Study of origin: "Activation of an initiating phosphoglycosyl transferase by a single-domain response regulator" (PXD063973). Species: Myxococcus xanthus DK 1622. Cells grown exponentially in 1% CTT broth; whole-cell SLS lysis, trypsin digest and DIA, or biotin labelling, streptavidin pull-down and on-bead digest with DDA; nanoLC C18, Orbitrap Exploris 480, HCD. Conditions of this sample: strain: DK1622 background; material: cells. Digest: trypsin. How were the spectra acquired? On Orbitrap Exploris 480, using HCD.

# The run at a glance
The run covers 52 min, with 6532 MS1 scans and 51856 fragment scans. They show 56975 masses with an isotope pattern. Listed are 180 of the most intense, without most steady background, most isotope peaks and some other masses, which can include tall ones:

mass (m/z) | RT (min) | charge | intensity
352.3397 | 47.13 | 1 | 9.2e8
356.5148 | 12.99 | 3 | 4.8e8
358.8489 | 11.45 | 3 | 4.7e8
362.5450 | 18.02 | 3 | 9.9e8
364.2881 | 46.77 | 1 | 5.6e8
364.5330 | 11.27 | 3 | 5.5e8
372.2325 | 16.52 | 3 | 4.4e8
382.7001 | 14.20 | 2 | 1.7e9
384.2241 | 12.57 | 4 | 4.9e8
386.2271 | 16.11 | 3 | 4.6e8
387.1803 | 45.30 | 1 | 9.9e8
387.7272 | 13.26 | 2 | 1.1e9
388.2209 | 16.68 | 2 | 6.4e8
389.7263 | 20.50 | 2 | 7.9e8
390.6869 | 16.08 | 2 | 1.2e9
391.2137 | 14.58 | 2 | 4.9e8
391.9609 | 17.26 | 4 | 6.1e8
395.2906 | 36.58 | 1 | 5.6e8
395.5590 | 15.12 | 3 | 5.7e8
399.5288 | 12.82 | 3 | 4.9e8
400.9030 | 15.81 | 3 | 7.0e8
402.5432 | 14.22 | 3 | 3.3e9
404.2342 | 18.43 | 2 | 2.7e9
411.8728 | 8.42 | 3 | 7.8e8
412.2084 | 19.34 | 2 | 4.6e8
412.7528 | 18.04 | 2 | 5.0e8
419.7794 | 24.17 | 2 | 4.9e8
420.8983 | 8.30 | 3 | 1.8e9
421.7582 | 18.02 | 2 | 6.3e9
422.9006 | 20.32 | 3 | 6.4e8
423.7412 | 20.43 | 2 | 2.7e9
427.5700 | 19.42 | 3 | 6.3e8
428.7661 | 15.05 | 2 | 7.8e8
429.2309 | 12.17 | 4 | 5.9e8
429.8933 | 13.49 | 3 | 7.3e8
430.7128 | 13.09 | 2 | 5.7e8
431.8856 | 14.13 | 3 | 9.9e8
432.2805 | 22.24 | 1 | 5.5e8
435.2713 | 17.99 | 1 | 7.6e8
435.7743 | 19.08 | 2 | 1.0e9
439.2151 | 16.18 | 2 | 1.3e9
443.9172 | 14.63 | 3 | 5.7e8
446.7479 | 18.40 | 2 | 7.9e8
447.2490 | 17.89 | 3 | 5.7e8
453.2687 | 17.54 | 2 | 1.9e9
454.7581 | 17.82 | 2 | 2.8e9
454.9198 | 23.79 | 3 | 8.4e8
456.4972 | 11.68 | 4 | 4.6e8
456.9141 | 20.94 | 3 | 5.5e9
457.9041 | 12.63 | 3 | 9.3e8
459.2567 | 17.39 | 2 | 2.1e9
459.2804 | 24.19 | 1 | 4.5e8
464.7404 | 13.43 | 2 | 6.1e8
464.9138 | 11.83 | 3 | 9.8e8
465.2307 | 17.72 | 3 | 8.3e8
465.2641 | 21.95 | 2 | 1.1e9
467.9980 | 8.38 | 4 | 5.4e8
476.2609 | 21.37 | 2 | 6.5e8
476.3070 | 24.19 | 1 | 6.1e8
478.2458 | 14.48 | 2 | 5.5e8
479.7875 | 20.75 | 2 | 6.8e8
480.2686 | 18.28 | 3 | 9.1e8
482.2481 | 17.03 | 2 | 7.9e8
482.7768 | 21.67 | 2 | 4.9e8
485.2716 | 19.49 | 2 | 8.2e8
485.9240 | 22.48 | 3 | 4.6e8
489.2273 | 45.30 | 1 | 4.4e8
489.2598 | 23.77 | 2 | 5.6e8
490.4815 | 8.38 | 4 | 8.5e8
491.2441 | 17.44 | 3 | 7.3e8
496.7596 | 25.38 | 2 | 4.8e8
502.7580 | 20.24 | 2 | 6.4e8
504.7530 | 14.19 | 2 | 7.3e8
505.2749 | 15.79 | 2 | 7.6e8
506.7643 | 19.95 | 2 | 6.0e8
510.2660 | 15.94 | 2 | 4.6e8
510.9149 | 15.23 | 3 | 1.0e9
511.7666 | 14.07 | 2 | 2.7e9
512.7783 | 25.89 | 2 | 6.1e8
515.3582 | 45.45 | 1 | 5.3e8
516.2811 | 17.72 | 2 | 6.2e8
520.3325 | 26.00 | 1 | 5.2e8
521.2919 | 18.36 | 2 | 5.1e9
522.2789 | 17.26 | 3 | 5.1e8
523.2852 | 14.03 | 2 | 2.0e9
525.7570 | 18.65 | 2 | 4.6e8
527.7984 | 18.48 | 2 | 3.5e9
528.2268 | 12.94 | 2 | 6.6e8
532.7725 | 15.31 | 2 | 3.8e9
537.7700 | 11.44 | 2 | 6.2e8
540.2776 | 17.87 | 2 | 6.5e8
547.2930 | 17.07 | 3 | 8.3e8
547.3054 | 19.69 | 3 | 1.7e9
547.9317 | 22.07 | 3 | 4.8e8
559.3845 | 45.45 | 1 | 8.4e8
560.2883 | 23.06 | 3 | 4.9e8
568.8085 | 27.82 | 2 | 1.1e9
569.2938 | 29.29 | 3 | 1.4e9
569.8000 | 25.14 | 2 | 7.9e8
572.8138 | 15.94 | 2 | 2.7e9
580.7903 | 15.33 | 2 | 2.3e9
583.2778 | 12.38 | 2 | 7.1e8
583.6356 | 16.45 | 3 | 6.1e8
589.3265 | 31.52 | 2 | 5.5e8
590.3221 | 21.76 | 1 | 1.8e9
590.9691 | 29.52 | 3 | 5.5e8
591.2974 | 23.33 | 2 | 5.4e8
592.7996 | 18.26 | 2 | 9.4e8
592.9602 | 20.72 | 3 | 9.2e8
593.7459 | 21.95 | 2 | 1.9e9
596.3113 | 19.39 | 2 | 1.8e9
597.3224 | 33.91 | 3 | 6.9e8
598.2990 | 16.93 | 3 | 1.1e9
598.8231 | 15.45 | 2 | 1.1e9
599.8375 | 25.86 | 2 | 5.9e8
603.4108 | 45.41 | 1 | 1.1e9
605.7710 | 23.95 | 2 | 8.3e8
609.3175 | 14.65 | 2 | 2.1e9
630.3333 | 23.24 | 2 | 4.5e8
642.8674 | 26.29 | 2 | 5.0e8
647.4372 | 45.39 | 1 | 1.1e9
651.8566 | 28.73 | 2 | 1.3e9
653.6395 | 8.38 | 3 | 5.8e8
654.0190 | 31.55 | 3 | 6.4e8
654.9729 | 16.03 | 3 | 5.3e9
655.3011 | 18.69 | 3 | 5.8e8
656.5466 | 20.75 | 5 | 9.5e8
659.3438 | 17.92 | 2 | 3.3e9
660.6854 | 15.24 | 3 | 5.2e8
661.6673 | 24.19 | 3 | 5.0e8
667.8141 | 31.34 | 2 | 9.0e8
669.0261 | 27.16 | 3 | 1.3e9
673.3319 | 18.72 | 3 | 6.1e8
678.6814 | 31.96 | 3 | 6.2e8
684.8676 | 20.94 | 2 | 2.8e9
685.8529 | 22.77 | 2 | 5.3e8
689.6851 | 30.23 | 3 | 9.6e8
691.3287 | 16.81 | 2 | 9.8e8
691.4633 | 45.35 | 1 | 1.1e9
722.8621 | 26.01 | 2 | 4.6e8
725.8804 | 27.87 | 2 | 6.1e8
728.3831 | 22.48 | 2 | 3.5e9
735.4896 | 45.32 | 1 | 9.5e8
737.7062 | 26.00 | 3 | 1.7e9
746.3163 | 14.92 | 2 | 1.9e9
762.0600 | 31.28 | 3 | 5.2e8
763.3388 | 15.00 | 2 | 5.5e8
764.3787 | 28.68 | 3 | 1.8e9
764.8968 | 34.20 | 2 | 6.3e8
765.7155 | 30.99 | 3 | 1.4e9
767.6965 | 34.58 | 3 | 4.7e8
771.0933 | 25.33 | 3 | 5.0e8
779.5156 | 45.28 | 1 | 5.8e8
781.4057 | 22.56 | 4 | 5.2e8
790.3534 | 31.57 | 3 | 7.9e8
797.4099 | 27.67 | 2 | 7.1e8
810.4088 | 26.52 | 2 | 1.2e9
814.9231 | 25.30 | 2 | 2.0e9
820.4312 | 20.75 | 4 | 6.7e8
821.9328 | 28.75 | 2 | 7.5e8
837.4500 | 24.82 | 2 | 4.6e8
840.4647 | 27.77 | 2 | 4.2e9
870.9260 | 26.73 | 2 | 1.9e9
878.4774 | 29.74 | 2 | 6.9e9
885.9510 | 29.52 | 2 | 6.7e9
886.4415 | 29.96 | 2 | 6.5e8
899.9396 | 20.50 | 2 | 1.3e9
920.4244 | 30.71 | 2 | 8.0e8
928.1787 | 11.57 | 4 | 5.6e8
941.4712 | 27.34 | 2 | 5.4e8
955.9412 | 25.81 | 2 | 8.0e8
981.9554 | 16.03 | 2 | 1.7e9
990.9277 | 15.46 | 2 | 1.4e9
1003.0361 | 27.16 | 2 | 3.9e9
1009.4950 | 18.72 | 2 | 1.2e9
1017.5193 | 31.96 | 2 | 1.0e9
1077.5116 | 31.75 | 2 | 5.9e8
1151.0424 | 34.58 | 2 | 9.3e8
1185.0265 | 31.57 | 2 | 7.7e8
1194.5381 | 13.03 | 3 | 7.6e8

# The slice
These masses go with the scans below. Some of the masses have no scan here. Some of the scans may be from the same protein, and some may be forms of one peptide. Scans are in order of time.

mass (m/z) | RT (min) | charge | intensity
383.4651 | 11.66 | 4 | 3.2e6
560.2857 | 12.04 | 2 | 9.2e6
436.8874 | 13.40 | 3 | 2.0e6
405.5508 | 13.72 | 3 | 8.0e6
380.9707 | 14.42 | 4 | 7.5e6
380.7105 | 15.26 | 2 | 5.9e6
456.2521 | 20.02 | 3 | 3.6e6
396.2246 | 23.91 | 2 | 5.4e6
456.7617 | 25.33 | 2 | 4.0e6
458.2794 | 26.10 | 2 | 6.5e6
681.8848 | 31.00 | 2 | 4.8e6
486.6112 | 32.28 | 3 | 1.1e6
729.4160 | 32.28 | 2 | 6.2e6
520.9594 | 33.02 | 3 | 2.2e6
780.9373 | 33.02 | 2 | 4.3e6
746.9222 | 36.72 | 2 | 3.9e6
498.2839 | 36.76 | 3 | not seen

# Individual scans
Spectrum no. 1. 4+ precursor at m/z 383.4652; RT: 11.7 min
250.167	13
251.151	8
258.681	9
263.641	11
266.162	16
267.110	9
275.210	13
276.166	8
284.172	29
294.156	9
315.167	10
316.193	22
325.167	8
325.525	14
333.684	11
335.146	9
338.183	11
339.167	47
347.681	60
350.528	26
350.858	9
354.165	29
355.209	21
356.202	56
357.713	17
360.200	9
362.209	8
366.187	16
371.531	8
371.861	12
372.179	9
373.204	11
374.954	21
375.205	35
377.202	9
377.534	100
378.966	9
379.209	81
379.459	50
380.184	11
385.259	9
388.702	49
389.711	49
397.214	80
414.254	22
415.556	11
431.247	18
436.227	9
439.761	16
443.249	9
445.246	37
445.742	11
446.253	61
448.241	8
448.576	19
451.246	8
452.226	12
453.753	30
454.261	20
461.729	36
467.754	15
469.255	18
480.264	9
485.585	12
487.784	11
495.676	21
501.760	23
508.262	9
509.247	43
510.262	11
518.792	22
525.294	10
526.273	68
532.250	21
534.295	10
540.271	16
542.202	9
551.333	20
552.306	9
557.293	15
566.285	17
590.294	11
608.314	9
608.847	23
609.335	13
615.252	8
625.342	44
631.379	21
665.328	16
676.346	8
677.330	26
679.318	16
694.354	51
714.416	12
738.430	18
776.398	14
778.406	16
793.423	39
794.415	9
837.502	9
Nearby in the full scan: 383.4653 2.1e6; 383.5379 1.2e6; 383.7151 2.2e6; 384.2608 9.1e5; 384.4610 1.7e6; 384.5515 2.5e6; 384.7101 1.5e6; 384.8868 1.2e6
First choice: KGEIEHVIVGNAHK
Estimated confidence: confident
Source protein: GTPase HflX (hflX, Q1DCL0)
Ions assigned:
mz,ion
263.641,y5^2
266.162,y2-18
267.110,int. EH
284.172,y2
315.167,b3
325.525,y9^3
338.183,y3-17
339.167,b6-17^2
347.681,b6^2
354.165,int. EIE-18
355.209,y3
372.179,int. EIE
378.966,parent-18^4
379.209,parent-17^4
379.459,parent-17^4 isotope
388.702,b7-17^2
397.214,b7^2
445.246,b8-17^2
451.246,y4-18
452.226,y4-17
453.753,b8^2
469.255,y4
487.784,y9^2
509.247,y5-17
526.273,y5
540.271,b5-17
552.306,y10^2
557.293,b5
608.314,y6-17
608.847,y11^2
625.342,y6
676.346,b6-18
677.330,b6-17
694.354,b6
738.430,y7
776.398,b7-17
793.423,b7
837.502,y8

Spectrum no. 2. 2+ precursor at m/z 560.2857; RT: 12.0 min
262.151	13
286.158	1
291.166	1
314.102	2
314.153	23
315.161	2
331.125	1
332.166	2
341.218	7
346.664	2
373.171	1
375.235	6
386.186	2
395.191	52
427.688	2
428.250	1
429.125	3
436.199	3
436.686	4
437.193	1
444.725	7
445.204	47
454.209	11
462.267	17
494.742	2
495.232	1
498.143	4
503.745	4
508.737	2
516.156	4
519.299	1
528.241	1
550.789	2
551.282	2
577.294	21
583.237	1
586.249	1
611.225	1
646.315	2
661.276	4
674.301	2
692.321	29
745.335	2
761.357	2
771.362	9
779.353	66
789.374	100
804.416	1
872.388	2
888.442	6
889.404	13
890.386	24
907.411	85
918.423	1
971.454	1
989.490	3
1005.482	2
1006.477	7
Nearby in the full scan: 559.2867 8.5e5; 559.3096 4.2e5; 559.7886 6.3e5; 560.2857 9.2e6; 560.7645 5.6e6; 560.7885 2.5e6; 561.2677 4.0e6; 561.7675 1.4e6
First choice: LVQSDDSLSR
Estimated confidence: confident
Source protein: GTPase HflX (hflX, Q1DCL0)
Ions assigned:
mz,ion
262.151,y2
331.125,int. QSD
341.218,b3
346.664,y6^2
375.235,y3
428.250,b4
445.204,y8-18^2
454.209,y8^2
462.267,y4
494.742,y9-18^2
495.232,y9-17^2
503.745,y9^2
551.282,parent-18^2
577.294,y5
692.321,y6
745.335,b7
779.353,y7
889.404,y8-18
890.386,y8-17
907.411,y8
1006.477,y9

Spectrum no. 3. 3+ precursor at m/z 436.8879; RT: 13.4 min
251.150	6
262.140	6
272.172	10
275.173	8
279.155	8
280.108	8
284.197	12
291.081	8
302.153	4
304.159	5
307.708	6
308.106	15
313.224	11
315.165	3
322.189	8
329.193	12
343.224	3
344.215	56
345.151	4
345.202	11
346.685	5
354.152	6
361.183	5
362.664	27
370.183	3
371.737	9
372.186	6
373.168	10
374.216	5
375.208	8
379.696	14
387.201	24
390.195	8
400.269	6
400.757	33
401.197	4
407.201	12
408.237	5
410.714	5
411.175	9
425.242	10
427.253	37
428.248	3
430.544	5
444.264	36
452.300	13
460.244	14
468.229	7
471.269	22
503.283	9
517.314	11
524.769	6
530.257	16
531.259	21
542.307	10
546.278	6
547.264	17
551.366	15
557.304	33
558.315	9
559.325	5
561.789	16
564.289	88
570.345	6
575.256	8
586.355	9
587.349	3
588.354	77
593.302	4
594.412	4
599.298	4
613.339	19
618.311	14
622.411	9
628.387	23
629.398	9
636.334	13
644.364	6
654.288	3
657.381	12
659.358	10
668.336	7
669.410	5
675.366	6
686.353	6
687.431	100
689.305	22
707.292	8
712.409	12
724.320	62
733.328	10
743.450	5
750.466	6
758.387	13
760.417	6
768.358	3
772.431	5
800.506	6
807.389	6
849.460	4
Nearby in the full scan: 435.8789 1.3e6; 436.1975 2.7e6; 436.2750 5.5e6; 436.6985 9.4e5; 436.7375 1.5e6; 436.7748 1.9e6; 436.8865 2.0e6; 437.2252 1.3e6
First choice: GEC[Carbamidomethyl]IHVAAPQAR
Estimated confidence: probable
Source protein: Fructokinase (cscK, Q1D7T3)
Ions assigned:
mz,ion
374.216,y3
425.242,y8^2
468.229,b9^2
471.269,y4
542.307,y5
561.789,y10^2
613.339,y6
712.409,y7
849.460,y8
Probable co-eluting peptide: RPVVVAQPVEGR [z=3] - y3 361.183, b4 452.300, b5 551.366, y5 557.304, b7 750.466

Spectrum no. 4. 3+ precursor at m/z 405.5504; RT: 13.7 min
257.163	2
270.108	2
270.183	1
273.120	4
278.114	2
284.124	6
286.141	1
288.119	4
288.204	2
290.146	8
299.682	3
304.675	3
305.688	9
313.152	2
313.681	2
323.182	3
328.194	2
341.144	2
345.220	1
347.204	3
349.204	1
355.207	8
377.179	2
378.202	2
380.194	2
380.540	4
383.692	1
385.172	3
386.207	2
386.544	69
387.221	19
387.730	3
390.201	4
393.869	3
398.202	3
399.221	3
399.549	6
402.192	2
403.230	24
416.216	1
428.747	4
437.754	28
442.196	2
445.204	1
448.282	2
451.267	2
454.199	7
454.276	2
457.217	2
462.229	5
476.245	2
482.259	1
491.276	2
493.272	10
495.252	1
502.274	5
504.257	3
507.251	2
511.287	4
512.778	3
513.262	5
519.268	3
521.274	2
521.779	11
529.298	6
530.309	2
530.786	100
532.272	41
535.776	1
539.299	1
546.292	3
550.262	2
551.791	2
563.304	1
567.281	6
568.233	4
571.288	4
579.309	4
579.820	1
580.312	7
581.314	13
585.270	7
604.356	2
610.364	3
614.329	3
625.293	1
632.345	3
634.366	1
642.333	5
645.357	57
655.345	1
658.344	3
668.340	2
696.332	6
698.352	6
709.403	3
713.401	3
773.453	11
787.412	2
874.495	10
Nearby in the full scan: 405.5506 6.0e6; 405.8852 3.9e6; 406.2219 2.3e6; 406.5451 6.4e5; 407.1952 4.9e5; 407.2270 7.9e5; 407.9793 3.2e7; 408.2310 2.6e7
First choice: GPGETKLEIDR
Estimated confidence: confident
Source protein: GTPase HflX (hflX, Q1DCL0)
Ions assigned:
mz,ion
270.108,int. GET-18
273.120,y2-17
284.124,int. PGE
288.119,int. GET
290.146,y2
313.152,a4
323.182,y5^2
341.144,b4
385.172,int. PGET
386.207,y3-17
386.544,y10^3
398.202,b8-17^2
399.549,parent-18^3
403.230,y3
416.216,int. GETK
428.747,y7-18^2
437.754,y7^2
442.196,b5
493.272,y8-18^2
502.274,y8^2
521.779,y9-18^2
530.786,y9^2
532.272,y4
579.309,y10^2
645.357,y5
773.453,y6
874.495,y7

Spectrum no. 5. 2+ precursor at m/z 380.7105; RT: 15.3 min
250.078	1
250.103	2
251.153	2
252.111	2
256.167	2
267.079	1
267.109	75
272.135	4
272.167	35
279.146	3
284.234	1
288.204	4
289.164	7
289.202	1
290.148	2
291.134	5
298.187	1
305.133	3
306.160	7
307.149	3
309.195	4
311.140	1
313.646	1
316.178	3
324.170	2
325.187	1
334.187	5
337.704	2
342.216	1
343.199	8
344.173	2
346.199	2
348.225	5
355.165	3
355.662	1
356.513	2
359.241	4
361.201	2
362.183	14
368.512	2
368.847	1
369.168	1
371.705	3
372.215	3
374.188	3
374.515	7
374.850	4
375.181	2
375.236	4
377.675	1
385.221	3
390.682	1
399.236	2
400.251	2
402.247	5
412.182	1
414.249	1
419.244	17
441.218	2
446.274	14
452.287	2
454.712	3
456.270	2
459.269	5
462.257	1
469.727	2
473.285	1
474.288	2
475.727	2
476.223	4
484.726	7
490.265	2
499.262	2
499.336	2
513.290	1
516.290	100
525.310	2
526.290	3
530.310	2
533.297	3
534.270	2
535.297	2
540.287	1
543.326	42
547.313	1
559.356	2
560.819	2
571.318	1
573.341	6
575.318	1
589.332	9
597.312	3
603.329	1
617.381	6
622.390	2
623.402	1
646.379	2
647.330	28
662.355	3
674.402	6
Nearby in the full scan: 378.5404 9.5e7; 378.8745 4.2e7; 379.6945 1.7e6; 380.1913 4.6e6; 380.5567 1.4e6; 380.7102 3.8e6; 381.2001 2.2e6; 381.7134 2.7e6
First choice: LMGGIGGR
Estimated confidence: confident
Source protein: GTPase HflX (hflX, Q1DCL0)
Ions assigned:
mz,ion
272.135,y3-17
289.164,y3
324.170,y7^2
371.705,parent-18^2
385.221,y4-17
402.247,y4
459.269,y5
499.262,y6-17
516.290,y6
647.330,y7

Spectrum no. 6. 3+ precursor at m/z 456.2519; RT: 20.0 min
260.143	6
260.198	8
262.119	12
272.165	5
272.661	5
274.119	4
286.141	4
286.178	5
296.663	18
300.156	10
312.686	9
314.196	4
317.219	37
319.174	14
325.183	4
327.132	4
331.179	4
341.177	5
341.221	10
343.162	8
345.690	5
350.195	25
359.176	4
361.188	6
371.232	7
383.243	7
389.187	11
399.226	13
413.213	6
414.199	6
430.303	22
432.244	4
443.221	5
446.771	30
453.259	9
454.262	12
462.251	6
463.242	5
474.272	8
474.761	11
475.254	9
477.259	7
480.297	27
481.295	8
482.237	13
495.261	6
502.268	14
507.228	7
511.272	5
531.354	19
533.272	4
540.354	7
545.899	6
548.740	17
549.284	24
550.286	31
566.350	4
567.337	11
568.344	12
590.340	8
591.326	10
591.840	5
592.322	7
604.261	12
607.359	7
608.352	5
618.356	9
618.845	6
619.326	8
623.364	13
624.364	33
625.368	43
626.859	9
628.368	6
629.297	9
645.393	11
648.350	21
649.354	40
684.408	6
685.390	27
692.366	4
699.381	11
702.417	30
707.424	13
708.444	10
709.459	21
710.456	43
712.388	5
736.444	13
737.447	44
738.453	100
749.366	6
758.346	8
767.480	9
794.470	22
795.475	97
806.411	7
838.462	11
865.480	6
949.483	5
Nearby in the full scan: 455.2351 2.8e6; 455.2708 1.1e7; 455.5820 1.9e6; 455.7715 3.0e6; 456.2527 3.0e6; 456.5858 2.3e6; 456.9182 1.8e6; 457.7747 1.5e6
First choice: MKEIYGNTLGLK
Estimated confidence: confident
Source protein: GTPase HflX (hflX, Q1DCL0)
Ions assigned:
mz,ion
260.143,b2
260.198,y2
314.196,y6-18^2
317.219,y3
361.188,a3
389.187,b3
430.303,y4
502.268,b4
531.354,y5
618.356,y11^2
628.368,y6-17
645.393,y6
684.408,y7-18
685.390,y7-17
702.417,y7
865.480,y8

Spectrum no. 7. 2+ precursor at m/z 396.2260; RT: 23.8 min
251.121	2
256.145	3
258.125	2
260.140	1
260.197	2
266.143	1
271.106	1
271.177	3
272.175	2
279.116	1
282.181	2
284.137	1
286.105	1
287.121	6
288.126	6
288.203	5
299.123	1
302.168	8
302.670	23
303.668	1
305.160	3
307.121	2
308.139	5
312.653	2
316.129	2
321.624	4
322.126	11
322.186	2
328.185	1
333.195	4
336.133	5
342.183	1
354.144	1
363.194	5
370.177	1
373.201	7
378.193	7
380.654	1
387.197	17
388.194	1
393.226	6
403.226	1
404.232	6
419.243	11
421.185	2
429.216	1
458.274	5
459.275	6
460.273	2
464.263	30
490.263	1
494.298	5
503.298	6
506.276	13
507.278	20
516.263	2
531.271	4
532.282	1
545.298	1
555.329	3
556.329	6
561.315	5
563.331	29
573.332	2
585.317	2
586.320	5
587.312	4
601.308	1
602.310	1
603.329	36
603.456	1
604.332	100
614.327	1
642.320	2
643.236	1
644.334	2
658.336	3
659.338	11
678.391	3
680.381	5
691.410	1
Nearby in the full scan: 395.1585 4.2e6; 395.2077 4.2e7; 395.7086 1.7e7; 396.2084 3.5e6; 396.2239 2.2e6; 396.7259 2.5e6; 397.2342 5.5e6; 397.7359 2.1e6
First choice: DLVAAFR
Estimated confidence: probable
Source protein: GTPase HflX (hflX, Q1DCL0)
Ions assigned:
mz,ion
305.160,y2-17
322.186,y2
328.185,b3
393.226,y3
464.263,y4
563.331,y5

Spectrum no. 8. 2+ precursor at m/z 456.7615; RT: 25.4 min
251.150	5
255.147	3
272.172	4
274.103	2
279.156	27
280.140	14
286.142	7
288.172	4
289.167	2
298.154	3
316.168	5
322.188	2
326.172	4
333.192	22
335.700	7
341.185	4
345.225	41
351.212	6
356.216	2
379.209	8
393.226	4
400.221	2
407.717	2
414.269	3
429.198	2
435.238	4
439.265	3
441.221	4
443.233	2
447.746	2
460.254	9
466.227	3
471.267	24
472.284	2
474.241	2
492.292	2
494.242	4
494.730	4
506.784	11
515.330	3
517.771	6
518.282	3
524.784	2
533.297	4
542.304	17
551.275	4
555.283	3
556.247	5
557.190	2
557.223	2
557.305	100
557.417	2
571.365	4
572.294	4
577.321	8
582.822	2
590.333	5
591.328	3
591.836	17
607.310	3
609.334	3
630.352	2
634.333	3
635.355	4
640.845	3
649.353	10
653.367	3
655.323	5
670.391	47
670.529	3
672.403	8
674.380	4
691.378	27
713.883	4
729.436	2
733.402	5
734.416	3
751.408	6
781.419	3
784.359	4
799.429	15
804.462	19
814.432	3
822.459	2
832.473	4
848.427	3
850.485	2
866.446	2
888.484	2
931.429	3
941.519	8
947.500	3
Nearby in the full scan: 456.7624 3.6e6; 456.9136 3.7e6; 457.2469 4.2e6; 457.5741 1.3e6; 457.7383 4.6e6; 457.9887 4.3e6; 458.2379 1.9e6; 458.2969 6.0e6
First choice: LELPDIGR
Estimated confidence: confident
Source protein: GTPase HflX (hflX, Q1DCL0)
Ions assigned:
mz,ion
279.156,y5^2
326.172,int. LPD
335.700,y6^2
345.225,y3
356.216,b3
400.221,y7^2
443.233,y4-17
460.254,y4
557.305,y5
653.367,y6-17
670.391,y6
781.419,y7-18
799.429,y7
Probable co-eluting peptide: ADVAAHITGTVWK [z=3] - b3 286.142, y2 333.192, y5 590.333, y6 691.378, y7 804.462, y8 941.519

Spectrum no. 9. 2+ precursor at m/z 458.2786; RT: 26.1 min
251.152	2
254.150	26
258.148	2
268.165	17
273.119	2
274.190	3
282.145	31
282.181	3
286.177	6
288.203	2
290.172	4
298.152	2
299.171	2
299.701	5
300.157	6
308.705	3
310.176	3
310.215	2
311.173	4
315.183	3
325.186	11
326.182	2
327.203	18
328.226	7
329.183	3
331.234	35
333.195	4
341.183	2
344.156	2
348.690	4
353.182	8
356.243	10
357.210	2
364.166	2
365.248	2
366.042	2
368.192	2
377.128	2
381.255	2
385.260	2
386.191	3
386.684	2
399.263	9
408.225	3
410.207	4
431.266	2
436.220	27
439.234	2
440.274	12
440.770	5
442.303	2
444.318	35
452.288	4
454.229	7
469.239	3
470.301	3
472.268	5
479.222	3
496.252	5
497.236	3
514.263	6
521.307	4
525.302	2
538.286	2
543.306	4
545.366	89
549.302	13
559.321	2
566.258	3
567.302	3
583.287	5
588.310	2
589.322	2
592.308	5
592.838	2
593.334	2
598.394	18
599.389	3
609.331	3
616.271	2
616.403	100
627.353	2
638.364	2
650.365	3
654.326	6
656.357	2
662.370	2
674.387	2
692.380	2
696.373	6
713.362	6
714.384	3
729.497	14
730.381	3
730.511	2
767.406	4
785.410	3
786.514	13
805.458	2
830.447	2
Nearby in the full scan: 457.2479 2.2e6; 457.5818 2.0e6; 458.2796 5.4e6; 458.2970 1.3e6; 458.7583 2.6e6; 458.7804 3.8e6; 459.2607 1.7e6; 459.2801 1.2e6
First choice: EGLATLLAK
Estimated confidence: confident
Source protein: GTPase HflX (hflX, Q1DCL0)
Ions assigned:
mz,ion
268.165,int. LAT-18
282.145,b3-18
286.177,int. LAT
299.701,y6-18^2
300.157,b3
308.705,y6^2
310.215,int. TLL-18
328.226,int. TLL
331.234,y3
353.182,b4-18
356.243,y7-18^2
365.248,y7^2
399.263,int. LATL
444.318,y4
454.229,b5-18
545.366,y5
598.394,y6-18
616.403,y6
786.514,y8

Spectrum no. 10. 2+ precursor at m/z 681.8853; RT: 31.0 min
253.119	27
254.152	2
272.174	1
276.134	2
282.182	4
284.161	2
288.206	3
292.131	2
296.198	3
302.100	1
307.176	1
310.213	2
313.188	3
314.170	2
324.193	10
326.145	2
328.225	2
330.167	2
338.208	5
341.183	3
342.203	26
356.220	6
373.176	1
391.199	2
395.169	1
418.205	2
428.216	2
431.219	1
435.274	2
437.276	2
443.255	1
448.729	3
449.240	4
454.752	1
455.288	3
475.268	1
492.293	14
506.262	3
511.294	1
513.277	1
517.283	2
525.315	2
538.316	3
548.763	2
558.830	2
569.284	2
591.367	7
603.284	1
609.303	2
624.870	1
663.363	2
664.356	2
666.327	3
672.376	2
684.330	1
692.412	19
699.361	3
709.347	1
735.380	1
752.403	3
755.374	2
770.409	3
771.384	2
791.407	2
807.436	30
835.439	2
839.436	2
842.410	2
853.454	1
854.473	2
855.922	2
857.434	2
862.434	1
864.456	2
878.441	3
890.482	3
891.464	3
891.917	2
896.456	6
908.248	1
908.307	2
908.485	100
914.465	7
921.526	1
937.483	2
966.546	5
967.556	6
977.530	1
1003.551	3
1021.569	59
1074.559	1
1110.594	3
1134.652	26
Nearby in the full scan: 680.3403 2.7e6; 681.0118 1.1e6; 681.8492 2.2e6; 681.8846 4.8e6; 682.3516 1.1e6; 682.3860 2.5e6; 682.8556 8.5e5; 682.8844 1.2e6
First choice: EVIITDTVGFIR
Estimated confidence: confident
Source protein: GTPase HflX (hflX, Q1DCL0)
Ions assigned:
mz,ion
288.206,y2
310.213,int. IIT-18
324.193,b3-18
328.225,int. IIT
330.167,int. ITD
342.203,b3
373.176,int. DTVG
431.219,int. ITDT
435.274,y3
437.276,b4-18
443.255,int. IITD
454.752,y8^2
455.288,b4
475.268,y4-17
492.293,y4
511.294,y9^2
538.316,b5-18
558.830,y10-18^2
591.367,y5
692.412,y6
807.436,y7
853.454,b8-18
890.482,y8-18
891.464,y8-17
908.485,y8
1003.551,y9-18
1021.569,y9
1134.652,y10

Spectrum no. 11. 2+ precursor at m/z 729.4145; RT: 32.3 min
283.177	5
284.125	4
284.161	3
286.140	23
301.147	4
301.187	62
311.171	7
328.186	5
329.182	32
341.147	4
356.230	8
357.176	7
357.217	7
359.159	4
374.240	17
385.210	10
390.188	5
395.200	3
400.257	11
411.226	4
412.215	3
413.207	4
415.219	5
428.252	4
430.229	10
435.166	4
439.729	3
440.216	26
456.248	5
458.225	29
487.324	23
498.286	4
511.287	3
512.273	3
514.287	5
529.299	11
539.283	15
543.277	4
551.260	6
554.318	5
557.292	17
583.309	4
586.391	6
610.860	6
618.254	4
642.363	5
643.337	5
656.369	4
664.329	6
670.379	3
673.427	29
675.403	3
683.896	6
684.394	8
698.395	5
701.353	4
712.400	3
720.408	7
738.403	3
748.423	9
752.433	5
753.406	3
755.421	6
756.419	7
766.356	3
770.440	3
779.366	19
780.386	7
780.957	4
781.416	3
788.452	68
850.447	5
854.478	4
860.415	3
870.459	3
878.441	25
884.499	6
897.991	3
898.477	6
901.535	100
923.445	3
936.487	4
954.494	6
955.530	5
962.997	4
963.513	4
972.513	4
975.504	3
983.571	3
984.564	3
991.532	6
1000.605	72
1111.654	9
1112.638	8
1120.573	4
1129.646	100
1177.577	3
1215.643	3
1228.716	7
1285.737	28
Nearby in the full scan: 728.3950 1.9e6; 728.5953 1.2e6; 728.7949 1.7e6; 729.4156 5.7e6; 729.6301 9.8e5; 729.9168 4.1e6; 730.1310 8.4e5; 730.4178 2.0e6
First choice: TAGVEVIDSVLQVK
Estimated confidence: confident
Source protein: GTPase HflX (hflX, Q1DCL0)
Ions assigned:
mz,ion
286.140,int. GVE
301.187,a4
311.171,b4-18
328.186,int. VEV
329.182,b4
356.230,y3-18
357.176,int. AGVE
357.217,y3-17
374.240,y3
385.210,int. GVEV
415.219,int. VIDS
428.252,int. SVLQ
430.229,a5
440.216,b5-18
458.225,b5
487.324,y4
529.299,a6
539.283,b6-18
557.292,b6
586.391,y5
670.379,b7
673.427,y6
720.408,parent-18^2
770.440,y7-18
788.452,y7
901.535,y8
983.571,y9-17
1000.605,y9
1129.646,y10
1228.716,y11
1285.737,y12

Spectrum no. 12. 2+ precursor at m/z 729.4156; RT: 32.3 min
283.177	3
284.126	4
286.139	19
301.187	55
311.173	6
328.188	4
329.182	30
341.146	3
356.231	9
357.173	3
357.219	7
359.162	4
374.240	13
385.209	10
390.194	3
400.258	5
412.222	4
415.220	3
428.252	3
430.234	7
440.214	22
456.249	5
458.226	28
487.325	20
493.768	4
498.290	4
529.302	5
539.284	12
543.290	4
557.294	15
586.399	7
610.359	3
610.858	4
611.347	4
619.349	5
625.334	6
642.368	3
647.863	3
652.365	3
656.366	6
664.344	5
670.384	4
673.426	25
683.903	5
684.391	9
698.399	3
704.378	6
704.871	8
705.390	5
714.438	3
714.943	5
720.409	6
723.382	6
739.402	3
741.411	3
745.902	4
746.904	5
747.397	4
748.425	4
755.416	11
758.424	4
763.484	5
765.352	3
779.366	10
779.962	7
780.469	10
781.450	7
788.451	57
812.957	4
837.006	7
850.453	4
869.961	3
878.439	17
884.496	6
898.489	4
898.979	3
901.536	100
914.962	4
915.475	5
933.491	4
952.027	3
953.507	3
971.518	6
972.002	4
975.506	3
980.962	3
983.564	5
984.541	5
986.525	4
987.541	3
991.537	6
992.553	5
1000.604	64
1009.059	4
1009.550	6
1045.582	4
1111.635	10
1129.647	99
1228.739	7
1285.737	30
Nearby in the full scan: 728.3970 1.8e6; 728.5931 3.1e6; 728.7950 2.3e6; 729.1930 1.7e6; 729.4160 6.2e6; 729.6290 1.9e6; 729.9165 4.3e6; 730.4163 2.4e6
Same precursor as scan 11 and at about the same time. Shared peaks include that scan's y4, y5, y6, y7, y8, y9, y10 and y12.
First choice: TAGVEVIDSVLQVK
Estimated confidence: confident
Source protein: GTPase HflX (hflX, Q1DCL0)
Ions assigned:
mz,ion
286.139,int. GVE
301.187,a4
311.173,b4-18
328.188,int. VEV
329.182,b4
356.231,y3-18
374.240,y3
385.209,int. GVEV
415.220,int. VIDS
428.252,int. SVLQ
430.234,a5
440.214,b5-18
458.226,b5
487.325,y4
529.302,a6
539.284,b6-18
557.294,b6
586.399,y5
652.365,b7-18
670.384,b7
673.426,y6
720.409,parent-18^2
788.451,y7
901.536,y8
1000.604,y9
1111.635,y10-18
1129.647,y10
1285.737,y12

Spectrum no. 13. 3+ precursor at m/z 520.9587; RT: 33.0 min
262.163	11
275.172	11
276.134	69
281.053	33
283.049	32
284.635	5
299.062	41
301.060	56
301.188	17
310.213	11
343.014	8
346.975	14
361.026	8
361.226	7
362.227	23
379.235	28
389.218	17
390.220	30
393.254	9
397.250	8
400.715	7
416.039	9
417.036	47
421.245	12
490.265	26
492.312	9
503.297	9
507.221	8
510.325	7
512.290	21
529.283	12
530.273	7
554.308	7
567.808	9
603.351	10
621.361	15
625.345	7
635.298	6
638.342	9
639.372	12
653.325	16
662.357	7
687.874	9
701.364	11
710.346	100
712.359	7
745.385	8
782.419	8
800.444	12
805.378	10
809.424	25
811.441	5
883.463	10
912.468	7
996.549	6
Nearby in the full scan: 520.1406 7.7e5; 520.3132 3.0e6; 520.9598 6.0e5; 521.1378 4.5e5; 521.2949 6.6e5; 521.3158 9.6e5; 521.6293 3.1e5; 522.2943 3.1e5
First choice: ELPVISIVGYTNAGK
Estimated confidence: confident
Source protein: GTPase HflX (hflX, Q1DCL0)
Ions assigned:
mz,ion
275.172,y3
310.213,int. LPV
389.218,y4
421.245,b4-18
490.265,y5
510.325,int. PVISI
621.361,b6-18
639.372,b6
653.325,y6
710.346,y7
809.424,y8

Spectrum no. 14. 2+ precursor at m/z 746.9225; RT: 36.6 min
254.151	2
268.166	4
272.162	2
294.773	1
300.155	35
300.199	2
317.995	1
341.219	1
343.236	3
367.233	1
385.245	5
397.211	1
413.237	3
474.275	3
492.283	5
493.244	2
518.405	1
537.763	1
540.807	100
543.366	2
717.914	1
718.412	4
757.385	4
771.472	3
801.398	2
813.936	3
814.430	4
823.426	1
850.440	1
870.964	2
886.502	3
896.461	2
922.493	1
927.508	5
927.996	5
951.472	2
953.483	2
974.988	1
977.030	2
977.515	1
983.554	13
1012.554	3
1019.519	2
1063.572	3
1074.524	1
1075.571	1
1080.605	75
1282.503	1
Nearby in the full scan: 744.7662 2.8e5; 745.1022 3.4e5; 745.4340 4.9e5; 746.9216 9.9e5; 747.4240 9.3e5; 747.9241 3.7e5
First choice: ADLLPPDEVAALLR
Estimated confidence: probable
Source protein: GTPase HflX (hflX, Q1DCL0)
Ions assigned:
mz,ion
272.162,a3
300.155,b3
385.245,a4
413.237,b4
492.283,y9^2
540.807,y10^2
543.366,y5
771.472,y7
886.502,y8
983.554,y9
1063.572,y10-17
1080.605,y10

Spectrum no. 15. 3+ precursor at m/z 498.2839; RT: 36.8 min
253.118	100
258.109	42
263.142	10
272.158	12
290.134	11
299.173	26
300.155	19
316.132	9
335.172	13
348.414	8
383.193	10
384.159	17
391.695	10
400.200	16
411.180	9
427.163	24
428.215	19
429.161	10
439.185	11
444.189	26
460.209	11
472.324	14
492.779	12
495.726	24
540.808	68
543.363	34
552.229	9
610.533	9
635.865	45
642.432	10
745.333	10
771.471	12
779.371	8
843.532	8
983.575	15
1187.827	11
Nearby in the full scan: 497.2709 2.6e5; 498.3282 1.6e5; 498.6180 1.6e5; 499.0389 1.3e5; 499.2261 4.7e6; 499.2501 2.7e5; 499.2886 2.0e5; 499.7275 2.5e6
Same neutral mass as scan 14, in a different charge state and at about the same time. Recurring here: scan 14's b3, y5, y7 and y10^2.
First choice: ADLLPPDEVAALLR
Estimated confidence: probable
Source protein: GTPase HflX (hflX, Q1DCL0)
Ions assigned:
mz,ion
272.158,a3
300.155,b3
439.185,int. PPDE
472.324,y4
540.808,y10^2
543.363,y5
642.432,y6
771.471,y7

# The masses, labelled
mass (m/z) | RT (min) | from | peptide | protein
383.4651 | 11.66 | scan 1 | KGEIEHVIVGNAHK | hflX
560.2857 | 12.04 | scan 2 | LVQSDDSLSR | hflX
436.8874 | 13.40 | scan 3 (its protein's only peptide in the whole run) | GEC[Carbamidomethyl]IHVAAPQAR | cscK (rests on one peptide)
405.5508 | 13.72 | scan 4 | GPGETKLEIDR | hflX
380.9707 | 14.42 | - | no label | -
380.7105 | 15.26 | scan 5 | LMGGIGGR | hflX
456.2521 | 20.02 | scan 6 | MKEIYGNTLGLK | hflX
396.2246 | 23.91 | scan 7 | DLVAAFR | hflX
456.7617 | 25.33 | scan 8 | LELPDIGR | hflX
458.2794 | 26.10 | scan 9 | EGLATLLAK | hflX
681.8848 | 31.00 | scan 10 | EVIITDTVGFIR | hflX
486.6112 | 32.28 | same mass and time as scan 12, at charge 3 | TAGVEVIDSVLQVK | hflX
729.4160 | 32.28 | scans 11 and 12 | TAGVEVIDSVLQVK | hflX
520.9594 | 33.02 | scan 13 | ELPVISIVGYTNAGK | hflX
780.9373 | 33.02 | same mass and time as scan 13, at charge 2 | ELPVISIVGYTNAGK | hflX
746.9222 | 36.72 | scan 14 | ADLLPPDEVAALLR | hflX
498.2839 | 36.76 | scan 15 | ADLLPPDEVAALLR | hflX

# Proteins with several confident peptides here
- Scans 1, 2, 4, 5, 6, 7, 8, 9, 10, 11, 12, 13, 14 and 15: 12 peptides of GTPase HflX (hflX, Q1DCL0). These scans cover residues 1-12, 59-80, 216-229, 316-344, 376-390, 426-437, 442-448, 499-512 and 525-533 of its 550 residues.